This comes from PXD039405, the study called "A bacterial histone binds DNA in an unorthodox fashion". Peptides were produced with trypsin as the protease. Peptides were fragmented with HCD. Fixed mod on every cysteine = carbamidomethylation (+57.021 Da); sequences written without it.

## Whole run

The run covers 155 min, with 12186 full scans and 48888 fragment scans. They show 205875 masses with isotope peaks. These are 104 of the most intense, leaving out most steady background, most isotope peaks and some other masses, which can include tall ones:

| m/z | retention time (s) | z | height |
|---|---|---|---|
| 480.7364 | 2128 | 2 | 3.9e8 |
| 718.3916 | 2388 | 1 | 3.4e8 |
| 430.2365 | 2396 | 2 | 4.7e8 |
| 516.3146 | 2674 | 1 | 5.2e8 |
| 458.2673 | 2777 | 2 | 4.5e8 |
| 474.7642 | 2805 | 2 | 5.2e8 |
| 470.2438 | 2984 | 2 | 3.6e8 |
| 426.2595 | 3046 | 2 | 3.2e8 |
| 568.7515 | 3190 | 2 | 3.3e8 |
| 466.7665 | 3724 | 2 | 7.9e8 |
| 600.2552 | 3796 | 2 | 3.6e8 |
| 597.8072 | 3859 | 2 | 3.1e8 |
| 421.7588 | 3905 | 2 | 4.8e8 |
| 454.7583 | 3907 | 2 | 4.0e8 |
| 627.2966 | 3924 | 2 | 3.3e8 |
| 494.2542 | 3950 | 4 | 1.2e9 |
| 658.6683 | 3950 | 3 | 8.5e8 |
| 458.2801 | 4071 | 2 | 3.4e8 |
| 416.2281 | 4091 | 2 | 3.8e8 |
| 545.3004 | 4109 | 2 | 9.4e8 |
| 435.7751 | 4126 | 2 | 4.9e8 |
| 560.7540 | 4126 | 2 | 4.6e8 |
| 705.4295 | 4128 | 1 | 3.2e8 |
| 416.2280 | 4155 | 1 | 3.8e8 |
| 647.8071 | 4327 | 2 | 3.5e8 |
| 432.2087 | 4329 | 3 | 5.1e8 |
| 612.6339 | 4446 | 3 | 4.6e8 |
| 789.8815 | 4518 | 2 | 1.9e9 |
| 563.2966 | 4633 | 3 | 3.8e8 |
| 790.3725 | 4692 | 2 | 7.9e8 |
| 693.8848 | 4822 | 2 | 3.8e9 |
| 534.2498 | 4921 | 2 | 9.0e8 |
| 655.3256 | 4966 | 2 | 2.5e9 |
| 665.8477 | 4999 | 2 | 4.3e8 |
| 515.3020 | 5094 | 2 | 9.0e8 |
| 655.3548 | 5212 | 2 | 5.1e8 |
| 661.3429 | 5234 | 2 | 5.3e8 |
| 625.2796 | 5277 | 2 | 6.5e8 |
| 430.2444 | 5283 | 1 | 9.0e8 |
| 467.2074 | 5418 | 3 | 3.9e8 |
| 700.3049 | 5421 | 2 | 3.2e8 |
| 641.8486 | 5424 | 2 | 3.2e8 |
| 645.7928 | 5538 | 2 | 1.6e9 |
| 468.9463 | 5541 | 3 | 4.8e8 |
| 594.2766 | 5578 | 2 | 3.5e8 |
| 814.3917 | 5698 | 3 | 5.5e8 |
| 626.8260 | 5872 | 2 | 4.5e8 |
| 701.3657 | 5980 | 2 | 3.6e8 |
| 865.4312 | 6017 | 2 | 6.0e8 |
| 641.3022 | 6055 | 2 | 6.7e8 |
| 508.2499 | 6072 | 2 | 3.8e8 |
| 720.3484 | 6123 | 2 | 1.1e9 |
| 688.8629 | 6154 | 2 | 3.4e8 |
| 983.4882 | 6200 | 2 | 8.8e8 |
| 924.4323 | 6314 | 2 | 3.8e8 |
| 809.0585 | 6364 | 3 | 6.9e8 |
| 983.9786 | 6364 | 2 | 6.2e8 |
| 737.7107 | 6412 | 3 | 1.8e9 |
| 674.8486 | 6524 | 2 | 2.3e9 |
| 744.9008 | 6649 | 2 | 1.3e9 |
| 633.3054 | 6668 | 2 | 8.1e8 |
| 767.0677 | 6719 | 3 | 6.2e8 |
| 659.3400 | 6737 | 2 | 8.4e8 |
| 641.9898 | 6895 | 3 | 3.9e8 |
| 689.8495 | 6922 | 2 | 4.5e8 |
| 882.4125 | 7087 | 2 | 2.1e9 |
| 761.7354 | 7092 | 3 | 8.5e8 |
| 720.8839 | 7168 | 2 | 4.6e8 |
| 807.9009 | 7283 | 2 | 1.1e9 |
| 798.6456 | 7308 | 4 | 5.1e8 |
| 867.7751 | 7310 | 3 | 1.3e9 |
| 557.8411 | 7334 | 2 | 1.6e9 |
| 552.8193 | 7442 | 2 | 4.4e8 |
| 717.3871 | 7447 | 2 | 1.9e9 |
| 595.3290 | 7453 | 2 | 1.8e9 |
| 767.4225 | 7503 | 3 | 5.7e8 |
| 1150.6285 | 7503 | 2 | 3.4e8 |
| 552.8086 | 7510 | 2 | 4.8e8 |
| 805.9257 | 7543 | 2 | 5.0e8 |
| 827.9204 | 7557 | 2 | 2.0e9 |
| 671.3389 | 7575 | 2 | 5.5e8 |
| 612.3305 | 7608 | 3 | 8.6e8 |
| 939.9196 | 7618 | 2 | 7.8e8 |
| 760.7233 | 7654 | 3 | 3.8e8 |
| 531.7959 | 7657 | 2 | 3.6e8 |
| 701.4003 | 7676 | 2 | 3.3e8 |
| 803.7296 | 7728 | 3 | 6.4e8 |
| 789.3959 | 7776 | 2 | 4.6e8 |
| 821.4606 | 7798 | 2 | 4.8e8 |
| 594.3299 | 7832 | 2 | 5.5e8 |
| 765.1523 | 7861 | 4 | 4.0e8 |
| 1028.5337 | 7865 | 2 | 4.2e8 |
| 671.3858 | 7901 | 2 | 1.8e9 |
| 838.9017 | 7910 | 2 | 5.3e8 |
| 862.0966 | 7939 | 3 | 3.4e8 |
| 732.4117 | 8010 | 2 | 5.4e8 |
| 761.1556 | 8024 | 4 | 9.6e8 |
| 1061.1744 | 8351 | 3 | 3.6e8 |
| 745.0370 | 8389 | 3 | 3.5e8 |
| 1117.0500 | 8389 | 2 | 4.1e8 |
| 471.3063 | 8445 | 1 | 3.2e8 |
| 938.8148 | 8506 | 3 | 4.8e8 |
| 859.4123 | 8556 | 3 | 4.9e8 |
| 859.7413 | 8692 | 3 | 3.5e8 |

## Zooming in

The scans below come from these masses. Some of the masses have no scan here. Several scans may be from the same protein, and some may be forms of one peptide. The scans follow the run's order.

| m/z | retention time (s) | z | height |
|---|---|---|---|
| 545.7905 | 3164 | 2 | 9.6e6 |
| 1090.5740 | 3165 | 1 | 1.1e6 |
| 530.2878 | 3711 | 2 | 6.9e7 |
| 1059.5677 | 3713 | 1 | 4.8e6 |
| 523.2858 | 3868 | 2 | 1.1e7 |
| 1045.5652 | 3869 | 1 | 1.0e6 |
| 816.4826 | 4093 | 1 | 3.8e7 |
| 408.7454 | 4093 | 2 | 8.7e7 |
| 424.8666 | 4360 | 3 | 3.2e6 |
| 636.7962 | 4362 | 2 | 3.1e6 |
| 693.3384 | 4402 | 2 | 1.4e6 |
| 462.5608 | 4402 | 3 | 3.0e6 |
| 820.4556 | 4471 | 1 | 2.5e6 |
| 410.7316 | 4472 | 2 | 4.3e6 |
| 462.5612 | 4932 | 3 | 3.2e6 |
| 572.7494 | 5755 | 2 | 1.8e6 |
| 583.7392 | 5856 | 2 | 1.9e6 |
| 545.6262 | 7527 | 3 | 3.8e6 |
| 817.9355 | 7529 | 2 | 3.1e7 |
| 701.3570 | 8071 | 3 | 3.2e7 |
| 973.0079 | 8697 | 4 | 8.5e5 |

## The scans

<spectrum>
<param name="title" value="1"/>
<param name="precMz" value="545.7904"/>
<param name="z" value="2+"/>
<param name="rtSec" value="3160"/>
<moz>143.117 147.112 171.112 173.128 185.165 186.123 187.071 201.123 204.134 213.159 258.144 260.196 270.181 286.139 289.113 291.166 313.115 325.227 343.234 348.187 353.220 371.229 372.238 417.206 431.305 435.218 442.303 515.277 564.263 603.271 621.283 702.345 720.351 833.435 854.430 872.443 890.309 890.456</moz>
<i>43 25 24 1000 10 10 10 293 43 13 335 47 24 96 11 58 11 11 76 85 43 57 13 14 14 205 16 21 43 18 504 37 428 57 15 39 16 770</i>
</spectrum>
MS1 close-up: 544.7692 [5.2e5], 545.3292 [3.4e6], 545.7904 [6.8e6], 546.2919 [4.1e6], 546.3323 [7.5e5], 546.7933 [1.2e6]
Top hit: TVGLVGESGSGK (confidence 99%)
From: ABC-type dipeptide transport system, ATPase component (dppD, Q6MNM5)
Matched peaks: 147.112 y1 +K, 204.134 y2 +G, 291.166 y3 +S, 348.187 y4 +G, 435.218 y5 +S, 564.263 y6 +E, 621.283 y7 +G, 720.351 y8 +V, 833.435 y9 +L, 890.456 y10 +G, 201.123 b2 +TV, 258.144 b3 +G, 371.229 b4 +L, 186.123 y2-H2O, 417.206 y5-H2O, 603.271 y7-H2O, 702.345 y8-H2O, 872.443 y10-H2O, 353.220 b4-H2O, 173.128 a2, 343.234 a4, 143.117 int. GL-CO, 171.112 int. GL, 185.165 int. LV-CO, 187.071 int. GE, 213.159 int. LV, 270.181 int. VGL, 286.139 int. VGE, 289.113 int. SGSG

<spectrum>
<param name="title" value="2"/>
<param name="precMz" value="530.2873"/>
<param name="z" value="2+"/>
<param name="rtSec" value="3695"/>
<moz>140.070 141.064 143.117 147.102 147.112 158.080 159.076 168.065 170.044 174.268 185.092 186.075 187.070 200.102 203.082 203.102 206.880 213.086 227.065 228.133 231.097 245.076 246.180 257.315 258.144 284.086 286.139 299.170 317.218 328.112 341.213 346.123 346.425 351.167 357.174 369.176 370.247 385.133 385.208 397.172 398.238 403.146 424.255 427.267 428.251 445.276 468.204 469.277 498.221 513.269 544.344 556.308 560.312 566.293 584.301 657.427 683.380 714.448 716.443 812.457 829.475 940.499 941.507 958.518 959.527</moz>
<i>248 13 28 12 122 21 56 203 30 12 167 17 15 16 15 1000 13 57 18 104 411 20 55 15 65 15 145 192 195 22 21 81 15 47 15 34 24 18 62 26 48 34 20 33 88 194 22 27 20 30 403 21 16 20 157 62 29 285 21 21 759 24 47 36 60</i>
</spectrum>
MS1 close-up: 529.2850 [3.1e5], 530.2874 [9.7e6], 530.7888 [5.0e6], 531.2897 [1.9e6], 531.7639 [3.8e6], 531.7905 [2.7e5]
Top hit: TEDGIVQAVK (confidence 99%)
From: ABC-type dipeptide transport system, ATPase component (dppD, Q6MNM5)
Matched peaks: 147.112 y1 +K, 246.180 y2 +V, 317.218 y3 +A, 445.276 y4 +Q, 544.344 y5 +V, 657.427 y6 +I, 714.448 y7 +G, 829.475 y8 +D, 958.518 y9 +E, 231.097 b2 +TE, 346.123 b3 +D, 403.146 b4 +G, 427.267 y4-H2O, 428.251 y4-NH3, 812.457 y8-NH3, 940.499 y9-H2O, 213.086 b2-H2O, 328.112 b3-H2O, 385.133 b4-H2O, 498.221 b5-H2O, 203.102 a2, 200.102 int. QA, 227.065 int. ED-H2O, 228.133 int. VQ, 245.076 int. ED, 286.139 int. DGI, 299.170 int. VQA, 385.208 int. DGIV, 398.238 int. GIVQ

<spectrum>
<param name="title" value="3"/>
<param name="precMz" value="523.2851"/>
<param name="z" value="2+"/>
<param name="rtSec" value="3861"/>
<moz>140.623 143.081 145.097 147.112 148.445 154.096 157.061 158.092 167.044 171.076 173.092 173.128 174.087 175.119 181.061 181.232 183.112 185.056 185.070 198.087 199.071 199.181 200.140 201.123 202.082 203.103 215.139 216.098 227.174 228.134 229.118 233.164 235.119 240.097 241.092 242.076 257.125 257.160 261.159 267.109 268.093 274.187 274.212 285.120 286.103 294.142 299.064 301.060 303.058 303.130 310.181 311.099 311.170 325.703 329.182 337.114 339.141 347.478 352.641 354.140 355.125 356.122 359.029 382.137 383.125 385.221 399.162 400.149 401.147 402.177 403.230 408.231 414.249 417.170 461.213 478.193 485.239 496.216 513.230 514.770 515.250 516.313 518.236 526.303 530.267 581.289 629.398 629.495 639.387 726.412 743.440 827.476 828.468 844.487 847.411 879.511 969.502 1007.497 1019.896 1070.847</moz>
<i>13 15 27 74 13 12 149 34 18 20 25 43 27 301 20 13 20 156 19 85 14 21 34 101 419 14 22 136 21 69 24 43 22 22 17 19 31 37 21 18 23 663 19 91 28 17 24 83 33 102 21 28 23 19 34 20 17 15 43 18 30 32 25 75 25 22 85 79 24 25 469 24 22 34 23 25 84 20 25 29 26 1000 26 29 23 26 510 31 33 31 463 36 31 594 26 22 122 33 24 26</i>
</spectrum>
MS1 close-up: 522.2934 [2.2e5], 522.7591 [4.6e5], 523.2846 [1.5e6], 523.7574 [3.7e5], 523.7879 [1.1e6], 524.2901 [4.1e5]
Top hit: SNTNIIEVR (confidence 99%)
From: ABC-type dipeptide transport system, ATPase component (dppD, Q6MNM5)
Matched peaks: 175.119 y1 +R, 274.187 y2 +V, 403.230 y3 +E, 516.313 y4 +I, 629.398 y5 +I, 743.440 y6 +N, 844.487 y7 +T, 202.082 b2 +SN, 303.130 b3 +T, 417.170 b4 +N, 158.092 y1-NH3, 257.160 y2-NH3, 385.221 y3-H2O, 726.412 y6-NH3, 185.056 b2-NH3, 285.120 b3-H2O, 286.103 b3-NH3, 399.162 b4-H2O, 400.149 b4-NH3, 513.230 b5-NH3, 174.087 a2, 514.770 p-NH3²⁺, 198.087 int. NT-H2O, 199.181 int. II-CO, 200.140 int. NI-CO, 201.123 int. EV-CO, 216.098 int. NT, 227.174 int. II, 228.134 int. NI, 229.118 int. EV, 311.170 int. TNI-H2O, 329.182 int. TNI

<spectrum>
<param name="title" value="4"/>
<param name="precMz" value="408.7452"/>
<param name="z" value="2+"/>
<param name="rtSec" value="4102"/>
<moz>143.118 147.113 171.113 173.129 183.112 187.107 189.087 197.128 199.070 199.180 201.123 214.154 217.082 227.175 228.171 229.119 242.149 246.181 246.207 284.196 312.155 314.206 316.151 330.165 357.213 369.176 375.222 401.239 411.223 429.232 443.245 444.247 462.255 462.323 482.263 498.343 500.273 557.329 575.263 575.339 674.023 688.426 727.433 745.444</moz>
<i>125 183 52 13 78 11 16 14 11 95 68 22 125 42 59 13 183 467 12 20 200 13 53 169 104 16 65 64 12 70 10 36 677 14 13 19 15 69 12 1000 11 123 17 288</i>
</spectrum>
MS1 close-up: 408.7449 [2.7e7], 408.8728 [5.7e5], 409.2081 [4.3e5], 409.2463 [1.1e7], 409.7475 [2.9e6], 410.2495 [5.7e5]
Top hit: AGILSEVK (confidence 99%)
From: Small ribosomal subunit protein bS21 (rpsU, Q6MR60)
Matched peaks: 147.113 y1 +K, 246.181 y2 +V, 375.222 y3 +E, 462.255 y4 +S, 575.339 y5 +L, 688.426 y6 +I, 745.444 y7 +G, 242.149 b3 +AGI, 228.171 y2-H2O, 357.213 y3-H2O, 444.247 y4-H2O, 557.329 y5-H2O, 727.433 y7-H2O, 214.154 a3, 143.118 int. GI-CO, 171.113 int. GI, 173.129 int. LS-CO, 183.112 int. LS-H2O, 189.087 int. SE-CO, 199.070 int. SE-H2O, 199.180 int. IL-CO, 201.123 int. LS, 217.082 int. SE, 227.175 int. IL, 229.119 int. EV, 284.196 int. GIL, 312.155 int. LSE-H2O, 314.206 int. ILS, 316.151 int. SEV, 330.165 int. LSE, 429.232 int. LSEV

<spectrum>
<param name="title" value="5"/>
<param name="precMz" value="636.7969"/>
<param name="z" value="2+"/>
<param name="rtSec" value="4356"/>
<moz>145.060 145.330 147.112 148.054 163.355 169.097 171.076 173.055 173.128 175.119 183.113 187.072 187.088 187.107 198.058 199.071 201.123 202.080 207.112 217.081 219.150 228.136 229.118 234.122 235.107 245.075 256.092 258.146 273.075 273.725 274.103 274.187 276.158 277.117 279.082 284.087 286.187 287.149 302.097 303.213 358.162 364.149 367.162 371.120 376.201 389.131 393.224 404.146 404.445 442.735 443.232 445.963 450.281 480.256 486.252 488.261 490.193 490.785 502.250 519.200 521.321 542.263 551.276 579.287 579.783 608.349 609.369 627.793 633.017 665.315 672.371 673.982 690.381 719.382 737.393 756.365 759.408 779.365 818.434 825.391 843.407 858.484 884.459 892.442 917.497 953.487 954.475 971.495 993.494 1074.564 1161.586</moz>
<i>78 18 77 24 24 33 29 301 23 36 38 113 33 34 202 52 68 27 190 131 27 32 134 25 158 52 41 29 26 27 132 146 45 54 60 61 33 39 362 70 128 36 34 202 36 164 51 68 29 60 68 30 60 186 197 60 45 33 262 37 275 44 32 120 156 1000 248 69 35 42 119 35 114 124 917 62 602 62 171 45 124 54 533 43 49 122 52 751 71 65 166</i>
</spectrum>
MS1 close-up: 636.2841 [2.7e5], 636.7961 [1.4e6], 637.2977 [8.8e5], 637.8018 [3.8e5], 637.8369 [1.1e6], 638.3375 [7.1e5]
Top hit: DGESFESAFRK (confidence 99%)
From: Small ribosomal subunit protein bS21 (rpsU, Q6MR60)
Matched peaks: 147.112 y1 +K, 303.213 y2 +R, 450.281 y3 +F, 521.321 y4 +A, 608.349 y5 +S, 737.393 y6 +E, 884.459 y7 +F, 442.735 y7²⁺, 971.495 y8 +S, 486.252 y8²⁺, 579.287 y10²⁺ +GE, 173.055 b2 +DG, 302.097 b3 +E, 389.131 b4 +S, 286.187 y2-NH3, 719.382 y6-H2O, 953.487 y8-H2O, 954.475 y8-NH3, 542.263 y9-NH3²⁺, 284.087 b3-H2O, 371.120 b4-H2O, 145.060 a2, 274.103 a3, 627.793 p-H2O²⁺, 187.072 int. GE, 199.071 int. ES-H2O, 207.112 int. SF-CO, 217.081 int. ES, 235.107 int. SF, 277.117 int. FE, 364.149 int. ESF, 579.783 y10²⁺ 13C

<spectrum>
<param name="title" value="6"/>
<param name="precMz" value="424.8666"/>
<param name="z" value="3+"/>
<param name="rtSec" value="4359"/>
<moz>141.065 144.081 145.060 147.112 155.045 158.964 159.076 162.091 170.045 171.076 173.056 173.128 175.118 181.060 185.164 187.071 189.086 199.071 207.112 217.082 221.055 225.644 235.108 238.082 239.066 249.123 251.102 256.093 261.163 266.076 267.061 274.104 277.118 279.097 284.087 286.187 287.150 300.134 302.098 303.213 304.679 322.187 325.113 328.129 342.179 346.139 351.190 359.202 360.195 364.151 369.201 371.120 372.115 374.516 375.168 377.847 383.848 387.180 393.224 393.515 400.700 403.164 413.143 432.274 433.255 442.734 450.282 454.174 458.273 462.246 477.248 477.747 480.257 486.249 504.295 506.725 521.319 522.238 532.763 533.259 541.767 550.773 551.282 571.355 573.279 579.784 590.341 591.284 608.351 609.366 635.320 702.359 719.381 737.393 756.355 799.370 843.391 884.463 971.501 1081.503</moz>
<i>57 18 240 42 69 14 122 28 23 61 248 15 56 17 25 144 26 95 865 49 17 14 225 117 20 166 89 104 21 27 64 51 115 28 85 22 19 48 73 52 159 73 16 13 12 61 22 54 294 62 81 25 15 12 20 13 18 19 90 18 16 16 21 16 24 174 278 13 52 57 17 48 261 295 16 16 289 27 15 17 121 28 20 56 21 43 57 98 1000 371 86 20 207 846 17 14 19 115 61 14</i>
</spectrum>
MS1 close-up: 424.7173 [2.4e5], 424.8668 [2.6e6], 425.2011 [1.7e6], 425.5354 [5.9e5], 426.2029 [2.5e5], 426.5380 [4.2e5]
Same neutral mass as scan 5, at another charge and at about the same time. The peaks in common include scan 5's y3, y4, y5, y6, y7, y7²⁺, y8 and y8²⁺.
Top hit: DGESFESAFRK (confidence 99%)
From: Small ribosomal subunit protein bS21 (rpsU, Q6MR60)
Matched peaks: 147.112 y1 +K, 303.213 y2 +R, 450.282 y3 +F, 225.644 y3²⁺, 521.319 y4 +A, 261.163 y4²⁺, 608.351 y5 +S, 304.679 y5²⁺, 737.393 y6 +E, 369.201 y6²⁺, 884.463 y7 +F, 442.734 y7²⁺, 971.501 y8 +S, 486.249 y8²⁺, 550.773 y9²⁺ +E, 173.056 b2 +DG, 302.098 b3 +E, 286.187 y2-NH3, 432.274 y3-H2O, 433.255 y3-NH3, 504.295 y4-NH3, 590.341 y5-H2O, 719.381 y6-H2O, 360.195 y6-H2O²⁺, 477.248 y8-H2O²⁺, 541.767 y9-H2O²⁺, 155.045 b2-H2O, 284.087 b3-H2O, 371.120 b4-H2O, 145.060 a2, 274.104 a3, 141.065 int. SA-H2O, 159.076 int. SA, 187.071 int. GE, 189.086 int. ES-CO, 199.071 int. ES-H2O, 207.112 int. SF-CO, 217.082 int. ES, 235.108 int. SF, 249.123 int. FE-CO, 277.118 int. FE, 346.139 int. ESF-H2O, 364.151 int. ESF, 462.246 int. SAFR

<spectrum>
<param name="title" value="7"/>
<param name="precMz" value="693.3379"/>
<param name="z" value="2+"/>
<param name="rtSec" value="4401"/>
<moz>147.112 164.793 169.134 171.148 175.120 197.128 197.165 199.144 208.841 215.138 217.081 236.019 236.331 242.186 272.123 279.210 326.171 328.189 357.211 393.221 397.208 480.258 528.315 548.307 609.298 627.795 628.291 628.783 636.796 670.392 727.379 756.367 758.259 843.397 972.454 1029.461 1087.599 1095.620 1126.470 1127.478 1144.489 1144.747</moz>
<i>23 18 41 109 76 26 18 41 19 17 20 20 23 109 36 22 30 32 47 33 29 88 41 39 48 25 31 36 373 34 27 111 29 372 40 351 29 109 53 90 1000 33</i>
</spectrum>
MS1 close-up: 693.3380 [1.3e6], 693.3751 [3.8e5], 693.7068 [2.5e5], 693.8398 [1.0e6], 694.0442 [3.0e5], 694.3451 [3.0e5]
Top hit: IKDGESFESAFR (confidence 99%)
From: Small ribosomal subunit protein bS21 (rpsU, Q6MR60)
Matched peaks: 175.120 y1 +R, 393.221 y3 +AF, 480.258 y4 +S, 609.298 y5 +E, 756.367 y6 +F, 843.397 y7 +S, 1029.461 y9 +GE, 1144.489 y10 +D, 636.796 y11²⁺ +K, 242.186 b2 +IK, 357.211 b3 +D, 1126.470 y10-H2O, 627.795 y11-H2O²⁺, 397.208 b4-NH3, 217.081 int. ES, 628.291 y11-H2O²⁺ 13C

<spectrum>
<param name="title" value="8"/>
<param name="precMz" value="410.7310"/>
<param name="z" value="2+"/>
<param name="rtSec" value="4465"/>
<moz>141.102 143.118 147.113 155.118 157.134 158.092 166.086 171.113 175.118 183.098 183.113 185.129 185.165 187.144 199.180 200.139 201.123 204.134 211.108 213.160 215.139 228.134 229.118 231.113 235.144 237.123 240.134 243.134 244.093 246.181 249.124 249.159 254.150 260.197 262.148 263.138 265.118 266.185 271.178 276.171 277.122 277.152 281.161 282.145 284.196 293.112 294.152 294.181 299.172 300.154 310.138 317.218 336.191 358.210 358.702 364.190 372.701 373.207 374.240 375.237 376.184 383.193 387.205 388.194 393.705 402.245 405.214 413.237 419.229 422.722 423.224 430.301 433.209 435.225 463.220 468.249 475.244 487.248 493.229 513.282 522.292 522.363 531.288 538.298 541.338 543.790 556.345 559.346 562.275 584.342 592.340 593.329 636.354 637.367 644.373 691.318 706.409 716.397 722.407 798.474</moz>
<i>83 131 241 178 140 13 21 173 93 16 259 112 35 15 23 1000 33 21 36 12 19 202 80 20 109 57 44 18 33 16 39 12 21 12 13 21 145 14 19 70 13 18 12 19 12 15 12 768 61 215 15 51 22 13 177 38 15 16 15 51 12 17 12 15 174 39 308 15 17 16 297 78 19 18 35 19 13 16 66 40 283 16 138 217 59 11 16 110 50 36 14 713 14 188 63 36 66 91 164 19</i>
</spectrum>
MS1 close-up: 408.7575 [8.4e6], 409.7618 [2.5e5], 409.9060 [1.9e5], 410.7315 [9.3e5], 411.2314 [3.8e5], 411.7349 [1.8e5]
Top hit: NLAVEFK (confidence 99%)
From: ABC-type dipeptide transport system, ATPase component (dppD, Q6MNM5)
Matched peaks: 147.113 y1 +K, 294.181 y2 +F, 423.224 y3 +E, 522.292 y4 +V, 593.329 y5 +A, 706.409 y6 +L, 228.134 b2 +NL, 299.172 b3 +A, 276.171 y2-H2O, 277.152 y2-NH3, 405.214 y3-H2O, 211.108 b2-NH3, 281.161 b3-H2O, 282.145 b3-NH3, 200.139 a2, 271.178 a3, 143.118 int. AV-CO, 157.134 int. LA-CO, 171.113 int. AV, 185.129 int. LA, 201.123 int. VE-CO, 229.118 int. VE, 284.196 int. LAV, 300.154 int. AVE, 376.184 int. VEF, 413.237 int. LAVE
Likely interfering peptide: VYELGIK, 2+, precursor 411.24. Ions: 260.197 y2, 263.138 b2, 317.218 y3, 430.301 y4, 559.346 y5, 722.407 y6

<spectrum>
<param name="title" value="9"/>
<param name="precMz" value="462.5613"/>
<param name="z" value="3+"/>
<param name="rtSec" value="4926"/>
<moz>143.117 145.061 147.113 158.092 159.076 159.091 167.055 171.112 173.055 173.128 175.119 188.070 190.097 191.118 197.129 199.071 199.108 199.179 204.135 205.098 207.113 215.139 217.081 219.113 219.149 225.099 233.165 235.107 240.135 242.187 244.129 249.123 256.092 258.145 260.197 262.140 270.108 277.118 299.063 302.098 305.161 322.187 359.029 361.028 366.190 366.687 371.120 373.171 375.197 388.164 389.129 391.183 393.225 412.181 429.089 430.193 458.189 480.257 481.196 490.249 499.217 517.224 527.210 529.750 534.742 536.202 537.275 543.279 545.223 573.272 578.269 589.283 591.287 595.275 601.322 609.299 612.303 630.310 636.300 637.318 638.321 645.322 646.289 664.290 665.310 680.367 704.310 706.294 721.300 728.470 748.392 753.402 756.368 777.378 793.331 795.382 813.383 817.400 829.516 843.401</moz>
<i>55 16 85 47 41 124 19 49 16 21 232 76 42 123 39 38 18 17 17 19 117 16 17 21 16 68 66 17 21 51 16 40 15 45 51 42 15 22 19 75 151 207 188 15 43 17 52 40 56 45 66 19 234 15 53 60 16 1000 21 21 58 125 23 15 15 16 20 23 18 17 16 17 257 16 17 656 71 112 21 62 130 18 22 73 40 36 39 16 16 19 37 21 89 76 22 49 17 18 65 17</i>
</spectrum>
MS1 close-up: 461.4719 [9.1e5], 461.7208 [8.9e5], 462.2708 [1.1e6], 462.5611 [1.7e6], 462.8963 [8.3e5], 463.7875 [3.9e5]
Same neutral mass as scan 7, in a different charge state, but 9 min later. Recurring here: scan 7's b2, y1, y3, y4, y5, y6 and y7.
Top hit: IKDGESFESAFR (confidence 99%)
From: Small ribosomal subunit protein bS21 (rpsU, Q6MR60)
Matched peaks: 175.119 y1 +R, 322.187 y2 +F, 393.225 y3 +A, 480.257 y4 +S, 609.299 y5 +E, 756.368 y6 +F, 843.401 y7 +S, 242.187 b2 +IK, 543.279 b5 +DGE, 630.310 b6 +S, 777.378 b7 +F, 158.092 y1-NH3, 305.161 y2-NH3, 591.287 y5-H2O, 199.108 b4-NH3²⁺, 612.303 b6-H2O, 145.061 int. DG-CO, 159.076 int. SA, 173.055 int. DG, 191.118 int. AF-CO, 199.071 int. ES-H2O, 207.113 int. SF-CO, 217.081 int. ES, 219.113 int. AF, 235.107 int. SF, 244.129 int. KD, 249.123 int. FE-CO, 277.118 int. FE, 302.098 int. DGE, 389.129 int. DGES, 430.193 int. KDGE

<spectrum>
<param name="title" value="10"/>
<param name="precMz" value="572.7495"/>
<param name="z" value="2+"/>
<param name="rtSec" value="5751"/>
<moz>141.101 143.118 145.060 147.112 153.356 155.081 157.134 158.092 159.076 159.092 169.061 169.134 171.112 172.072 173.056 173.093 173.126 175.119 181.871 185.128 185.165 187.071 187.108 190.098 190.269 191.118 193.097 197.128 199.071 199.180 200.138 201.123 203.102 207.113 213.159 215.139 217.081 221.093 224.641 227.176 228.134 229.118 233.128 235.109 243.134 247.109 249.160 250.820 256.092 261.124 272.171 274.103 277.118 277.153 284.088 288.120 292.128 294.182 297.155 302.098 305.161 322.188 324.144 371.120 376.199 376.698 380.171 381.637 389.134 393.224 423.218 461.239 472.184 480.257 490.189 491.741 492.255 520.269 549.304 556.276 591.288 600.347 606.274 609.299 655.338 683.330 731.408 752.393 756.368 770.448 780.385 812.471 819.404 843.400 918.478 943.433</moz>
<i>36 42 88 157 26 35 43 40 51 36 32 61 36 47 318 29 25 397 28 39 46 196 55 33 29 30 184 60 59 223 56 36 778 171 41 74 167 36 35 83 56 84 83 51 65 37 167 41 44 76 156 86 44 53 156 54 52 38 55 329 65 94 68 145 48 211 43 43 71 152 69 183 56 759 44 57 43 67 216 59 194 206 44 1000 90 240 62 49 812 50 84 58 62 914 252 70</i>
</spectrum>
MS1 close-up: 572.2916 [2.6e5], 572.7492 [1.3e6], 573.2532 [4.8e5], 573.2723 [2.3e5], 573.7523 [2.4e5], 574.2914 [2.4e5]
Against scan 6, the neutral mass is about 128.09 Da lighter. The peaks in common include scan 6's b2 and b3. Shifted by that mass: that scan's y2 to 175.119 (y1 here), y3 to 322.188 (y2 here), y4 to 393.224 (y3 here), y5 to 480.257 (y4 here), y6 to 609.299 (y5 here).
Top hit: DGESFESAFR (confidence 99%)
From: Small ribosomal subunit protein bS21 (rpsU, Q6MR60)
Matched peaks: 175.119 y1 +R, 322.188 y2 +F, 393.224 y3 +A, 480.257 y4 +S, 609.299 y5 +E, 756.368 y6 +F, 843.400 y7 +S, 173.056 b2 +DG, 302.098 b3 +E, 389.134 b4 +S, 158.092 y1-NH3, 305.161 y2-NH3, 376.199 y3-NH3, 591.288 y5-H2O, 284.088 b3-H2O, 371.120 b4-H2O, 145.060 a2, 274.103 a3, 159.076 int. SA, 169.061 int. GE-H2O, 187.071 int. GE, 199.071 int. ES-H2O, 207.113 int. SF-CO, 217.081 int. ES, 235.109 int. SF, 277.118 int. FE, 288.120 int. ESA

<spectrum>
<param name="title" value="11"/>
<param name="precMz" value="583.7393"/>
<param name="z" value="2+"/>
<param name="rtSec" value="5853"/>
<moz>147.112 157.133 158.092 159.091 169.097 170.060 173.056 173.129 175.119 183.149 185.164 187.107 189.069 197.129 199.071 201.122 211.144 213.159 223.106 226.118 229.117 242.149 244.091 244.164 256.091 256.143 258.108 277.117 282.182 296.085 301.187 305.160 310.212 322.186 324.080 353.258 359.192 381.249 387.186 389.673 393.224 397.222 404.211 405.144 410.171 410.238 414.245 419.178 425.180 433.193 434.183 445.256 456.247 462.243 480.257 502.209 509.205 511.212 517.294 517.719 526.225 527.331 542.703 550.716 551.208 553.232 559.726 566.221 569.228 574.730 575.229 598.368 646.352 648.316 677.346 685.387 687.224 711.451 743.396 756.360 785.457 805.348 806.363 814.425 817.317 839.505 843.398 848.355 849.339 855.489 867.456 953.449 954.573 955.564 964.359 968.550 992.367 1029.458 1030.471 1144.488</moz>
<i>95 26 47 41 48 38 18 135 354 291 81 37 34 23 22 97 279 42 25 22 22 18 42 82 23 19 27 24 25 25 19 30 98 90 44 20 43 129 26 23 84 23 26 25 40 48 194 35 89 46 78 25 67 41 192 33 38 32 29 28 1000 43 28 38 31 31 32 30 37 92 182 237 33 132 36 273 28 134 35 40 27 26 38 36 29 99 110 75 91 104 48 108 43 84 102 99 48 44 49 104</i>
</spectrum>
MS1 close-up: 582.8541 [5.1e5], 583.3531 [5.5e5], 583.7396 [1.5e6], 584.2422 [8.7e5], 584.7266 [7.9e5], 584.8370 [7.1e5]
Compared with scan 10, the neutral mass is about 21.98 Da heavier. The peaks in common include that scan's y1, y2, y3, y4, y6 and y7. Moved by the same mass: that scan's b3 to 324.080.
Top hit: DGESFESAFR and a sodium ion in place of a proton (+21.982 Da), position not fixed by the fragments (confidence 90%)
From: Small ribosomal subunit protein bS21 (rpsU, Q6MR60)
Matched peaks: 175.119 y1 +R, 322.186 y2 +F, 393.224 y3 +A, 480.257 y4 +S, 756.360 y6 +FE, 843.398 y7 +S, 1029.458 y9 +GE, 324.080 b3 +D[+21.9819]GE, 687.224 b6 +SFE, 992.367 b9 +SAF, 158.092 y1-NH3, 305.160 y2-NH3, 462.243 y4-H2O, 296.085 a3, 964.359 a9, 574.730 p-H2O²⁺, 575.229 p-NH3²⁺

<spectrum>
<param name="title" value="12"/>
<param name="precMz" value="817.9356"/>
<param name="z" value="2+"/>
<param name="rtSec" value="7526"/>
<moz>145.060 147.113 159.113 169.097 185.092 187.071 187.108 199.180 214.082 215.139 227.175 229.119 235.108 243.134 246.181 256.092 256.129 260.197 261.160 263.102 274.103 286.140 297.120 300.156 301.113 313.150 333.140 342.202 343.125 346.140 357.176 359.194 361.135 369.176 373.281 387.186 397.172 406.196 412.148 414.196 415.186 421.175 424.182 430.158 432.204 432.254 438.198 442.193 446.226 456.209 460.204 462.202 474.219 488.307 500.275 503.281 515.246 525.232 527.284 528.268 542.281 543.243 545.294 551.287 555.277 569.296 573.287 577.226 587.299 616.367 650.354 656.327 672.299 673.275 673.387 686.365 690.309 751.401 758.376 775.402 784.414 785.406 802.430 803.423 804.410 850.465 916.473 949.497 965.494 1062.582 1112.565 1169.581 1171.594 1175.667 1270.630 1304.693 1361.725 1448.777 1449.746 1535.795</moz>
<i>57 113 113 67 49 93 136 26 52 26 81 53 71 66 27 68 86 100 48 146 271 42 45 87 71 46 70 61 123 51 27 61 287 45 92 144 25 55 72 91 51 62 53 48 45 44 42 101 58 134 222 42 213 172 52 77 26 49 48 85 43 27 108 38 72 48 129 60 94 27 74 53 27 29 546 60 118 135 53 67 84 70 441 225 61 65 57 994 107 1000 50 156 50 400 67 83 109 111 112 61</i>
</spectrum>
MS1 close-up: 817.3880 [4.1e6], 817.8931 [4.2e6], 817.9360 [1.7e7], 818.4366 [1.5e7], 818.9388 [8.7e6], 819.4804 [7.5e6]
Top hit: VSSGEILFEGQDLLK (confidence 99%)
From: ABC-type dipeptide transport system, ATPase component (dppD, Q6MNM5)
Matched peaks: 147.113 y1 +K, 260.197 y2 +L, 373.281 y3 +L, 488.307 y4 +D, 616.367 y5 +Q, 673.387 y6 +G, 802.430 y7 +E, 949.497 y8 +F, 1062.582 y9 +L, 1175.667 y10 +I, 1361.725 y12 +GE, 1535.795 y14 +SS, 187.108 b2 +VS, 460.204 b5 +SGE, 573.287 b6 +I, 686.365 b7 +L, 784.414 y7-H2O, 785.406 y7-NH3, 169.097 b2-H2O, 256.129 b3-H2O, 313.150 b4-H2O, 442.193 b5-H2O, 555.277 b6-H2O, 159.113 a2, 545.294 a6, 145.060 int. SG, 187.071 int. GE, 199.180 int. IL-CO, 215.139 int. EI-CO, 227.175 int. IL, 229.119 int. DL, 243.134 int. EI, 256.092 int. SGE-H2O, 261.160 int. LF, 274.103 int. SGE, 300.156 int. GEI, 301.113 int. GQD, 342.202 int. DLL, 357.176 int. QDL, 361.135 int. SSGE, 387.186 int. SGEI, 414.196 int. GQDL, 430.158 int. EGQD
Likely interfering peptide: FDTTGFDVTFAGEVK, 2+, precursor 817.39. Ions: 246.181 y2, 263.102 b2, 503.281 y5, 650.354 y6, 751.401 y7, 850.465 y8, 965.494 y9, 1112.565 y10, 1169.581 y11, 1270.630 y12

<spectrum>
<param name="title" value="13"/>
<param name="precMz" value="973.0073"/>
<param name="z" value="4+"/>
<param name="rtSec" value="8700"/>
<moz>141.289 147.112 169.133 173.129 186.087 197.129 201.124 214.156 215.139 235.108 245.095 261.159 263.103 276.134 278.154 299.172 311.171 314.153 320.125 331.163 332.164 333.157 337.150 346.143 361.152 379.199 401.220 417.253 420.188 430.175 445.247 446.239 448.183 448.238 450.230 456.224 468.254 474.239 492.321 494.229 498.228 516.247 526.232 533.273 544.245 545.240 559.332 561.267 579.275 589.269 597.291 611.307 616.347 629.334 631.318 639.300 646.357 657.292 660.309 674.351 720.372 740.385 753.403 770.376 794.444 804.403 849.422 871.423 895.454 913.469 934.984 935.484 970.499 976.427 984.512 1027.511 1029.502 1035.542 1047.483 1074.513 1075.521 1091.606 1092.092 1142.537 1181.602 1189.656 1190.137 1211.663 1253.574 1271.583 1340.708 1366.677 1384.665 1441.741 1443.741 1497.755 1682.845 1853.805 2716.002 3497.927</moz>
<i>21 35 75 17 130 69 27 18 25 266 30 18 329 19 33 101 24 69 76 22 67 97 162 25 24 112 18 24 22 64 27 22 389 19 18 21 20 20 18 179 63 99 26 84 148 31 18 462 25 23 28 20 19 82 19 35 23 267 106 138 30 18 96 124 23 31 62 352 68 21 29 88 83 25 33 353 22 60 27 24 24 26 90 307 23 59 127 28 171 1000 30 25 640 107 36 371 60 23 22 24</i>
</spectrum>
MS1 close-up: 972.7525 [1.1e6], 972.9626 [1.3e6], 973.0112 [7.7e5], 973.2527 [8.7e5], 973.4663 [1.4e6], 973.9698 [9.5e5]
Top hit: ISMIFQEPM[+15.9949]TSLNPVLTVADQITETLMLHQNLNK selected as M+3 (confidence 70%); or ISMIFQEPM[+15.9949]TSLNPVLTVADQ[+0.9840]ITETLMLHQNLNK selected as M+2 (confidence 15%)
Either deamidation, or the instrument picked a heavier isotope.
From: ABC-type dipeptide transport system, ATPase component (dppD, Q6MNM5)
Matched peaks for the leading candidate: 147.112 y1 +K, 261.159 y2 +N, 616.347 y5 +QNL, 753.403 y6 +H, 1211.663 y10, 1340.708 y11 +E, 1441.741 y12 +T, 934.984 y16²⁺, 984.512 y17²⁺ +V, 1189.656 y21²⁺, 201.124 b2 +IS, 332.164 b3 +M, 445.247 b4 +I, 720.372 b6 +FQ, 849.422 b7 +E, 314.153 b3-H2O, 173.129 a2, 417.253 a4, 935.484 y16²⁺ 13C

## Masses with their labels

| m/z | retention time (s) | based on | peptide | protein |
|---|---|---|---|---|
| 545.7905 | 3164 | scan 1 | TVGLVGESGSGK | dppD |
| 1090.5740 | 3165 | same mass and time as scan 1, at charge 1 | TVGLVGESGSGK | dppD |
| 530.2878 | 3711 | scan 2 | TEDGIVQAVK | dppD |
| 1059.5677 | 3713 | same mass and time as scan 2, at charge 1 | TEDGIVQAVK | dppD |
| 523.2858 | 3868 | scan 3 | SNTNIIEVR | dppD |
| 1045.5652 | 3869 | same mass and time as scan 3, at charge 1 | SNTNIIEVR | dppD |
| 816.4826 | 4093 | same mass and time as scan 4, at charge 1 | AGILSEVK | rpsU |
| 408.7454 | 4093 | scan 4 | AGILSEVK | rpsU |
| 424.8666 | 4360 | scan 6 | DGESFESAFRK | rpsU |
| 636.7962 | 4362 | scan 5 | DGESFESAFRK | rpsU |
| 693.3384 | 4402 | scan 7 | IKDGESFESAFR | rpsU |
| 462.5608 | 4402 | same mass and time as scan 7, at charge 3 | IKDGESFESAFR | rpsU |
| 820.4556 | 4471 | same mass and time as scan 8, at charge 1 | NLAVEFK | dppD |
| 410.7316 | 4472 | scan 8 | NLAVEFK | dppD |
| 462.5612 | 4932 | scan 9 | IKDGESFESAFR | rpsU |
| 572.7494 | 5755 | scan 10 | DGESFESAFR | rpsU |
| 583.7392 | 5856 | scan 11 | DGESFESAFR plus a sodium ion in place of a proton (+21.982 Da), site not determined | rpsU |
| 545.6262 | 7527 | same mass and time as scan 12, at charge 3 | VSSGEILFEGQDLLK | dppD |
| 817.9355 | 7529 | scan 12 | VSSGEILFEGQDLLK | dppD |
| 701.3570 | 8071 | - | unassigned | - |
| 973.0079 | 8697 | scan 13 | ISMIFQEPM[+15.9949]TSLNPVLTVADQITETLMLHQNLNK selected as M+3 (uncertain) | dppD |

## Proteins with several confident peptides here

- Scans 1, 2, 3, 8, 12 and 13: 6 peptides of ABC-type dipeptide transport system, ATPase component (dppD, Q6MNM5). These scans cover residues 2-27, 38-49, 66-80 and 94-127 of its 569 residues.
- Scans 4, 5, 6, 7, 9, 10 and 11: 4 peptides of Small ribosomal subunit protein bS21 (rpsU, Q6MR60). These scans cover residues 6-18 and 26-33 of its 66 residues.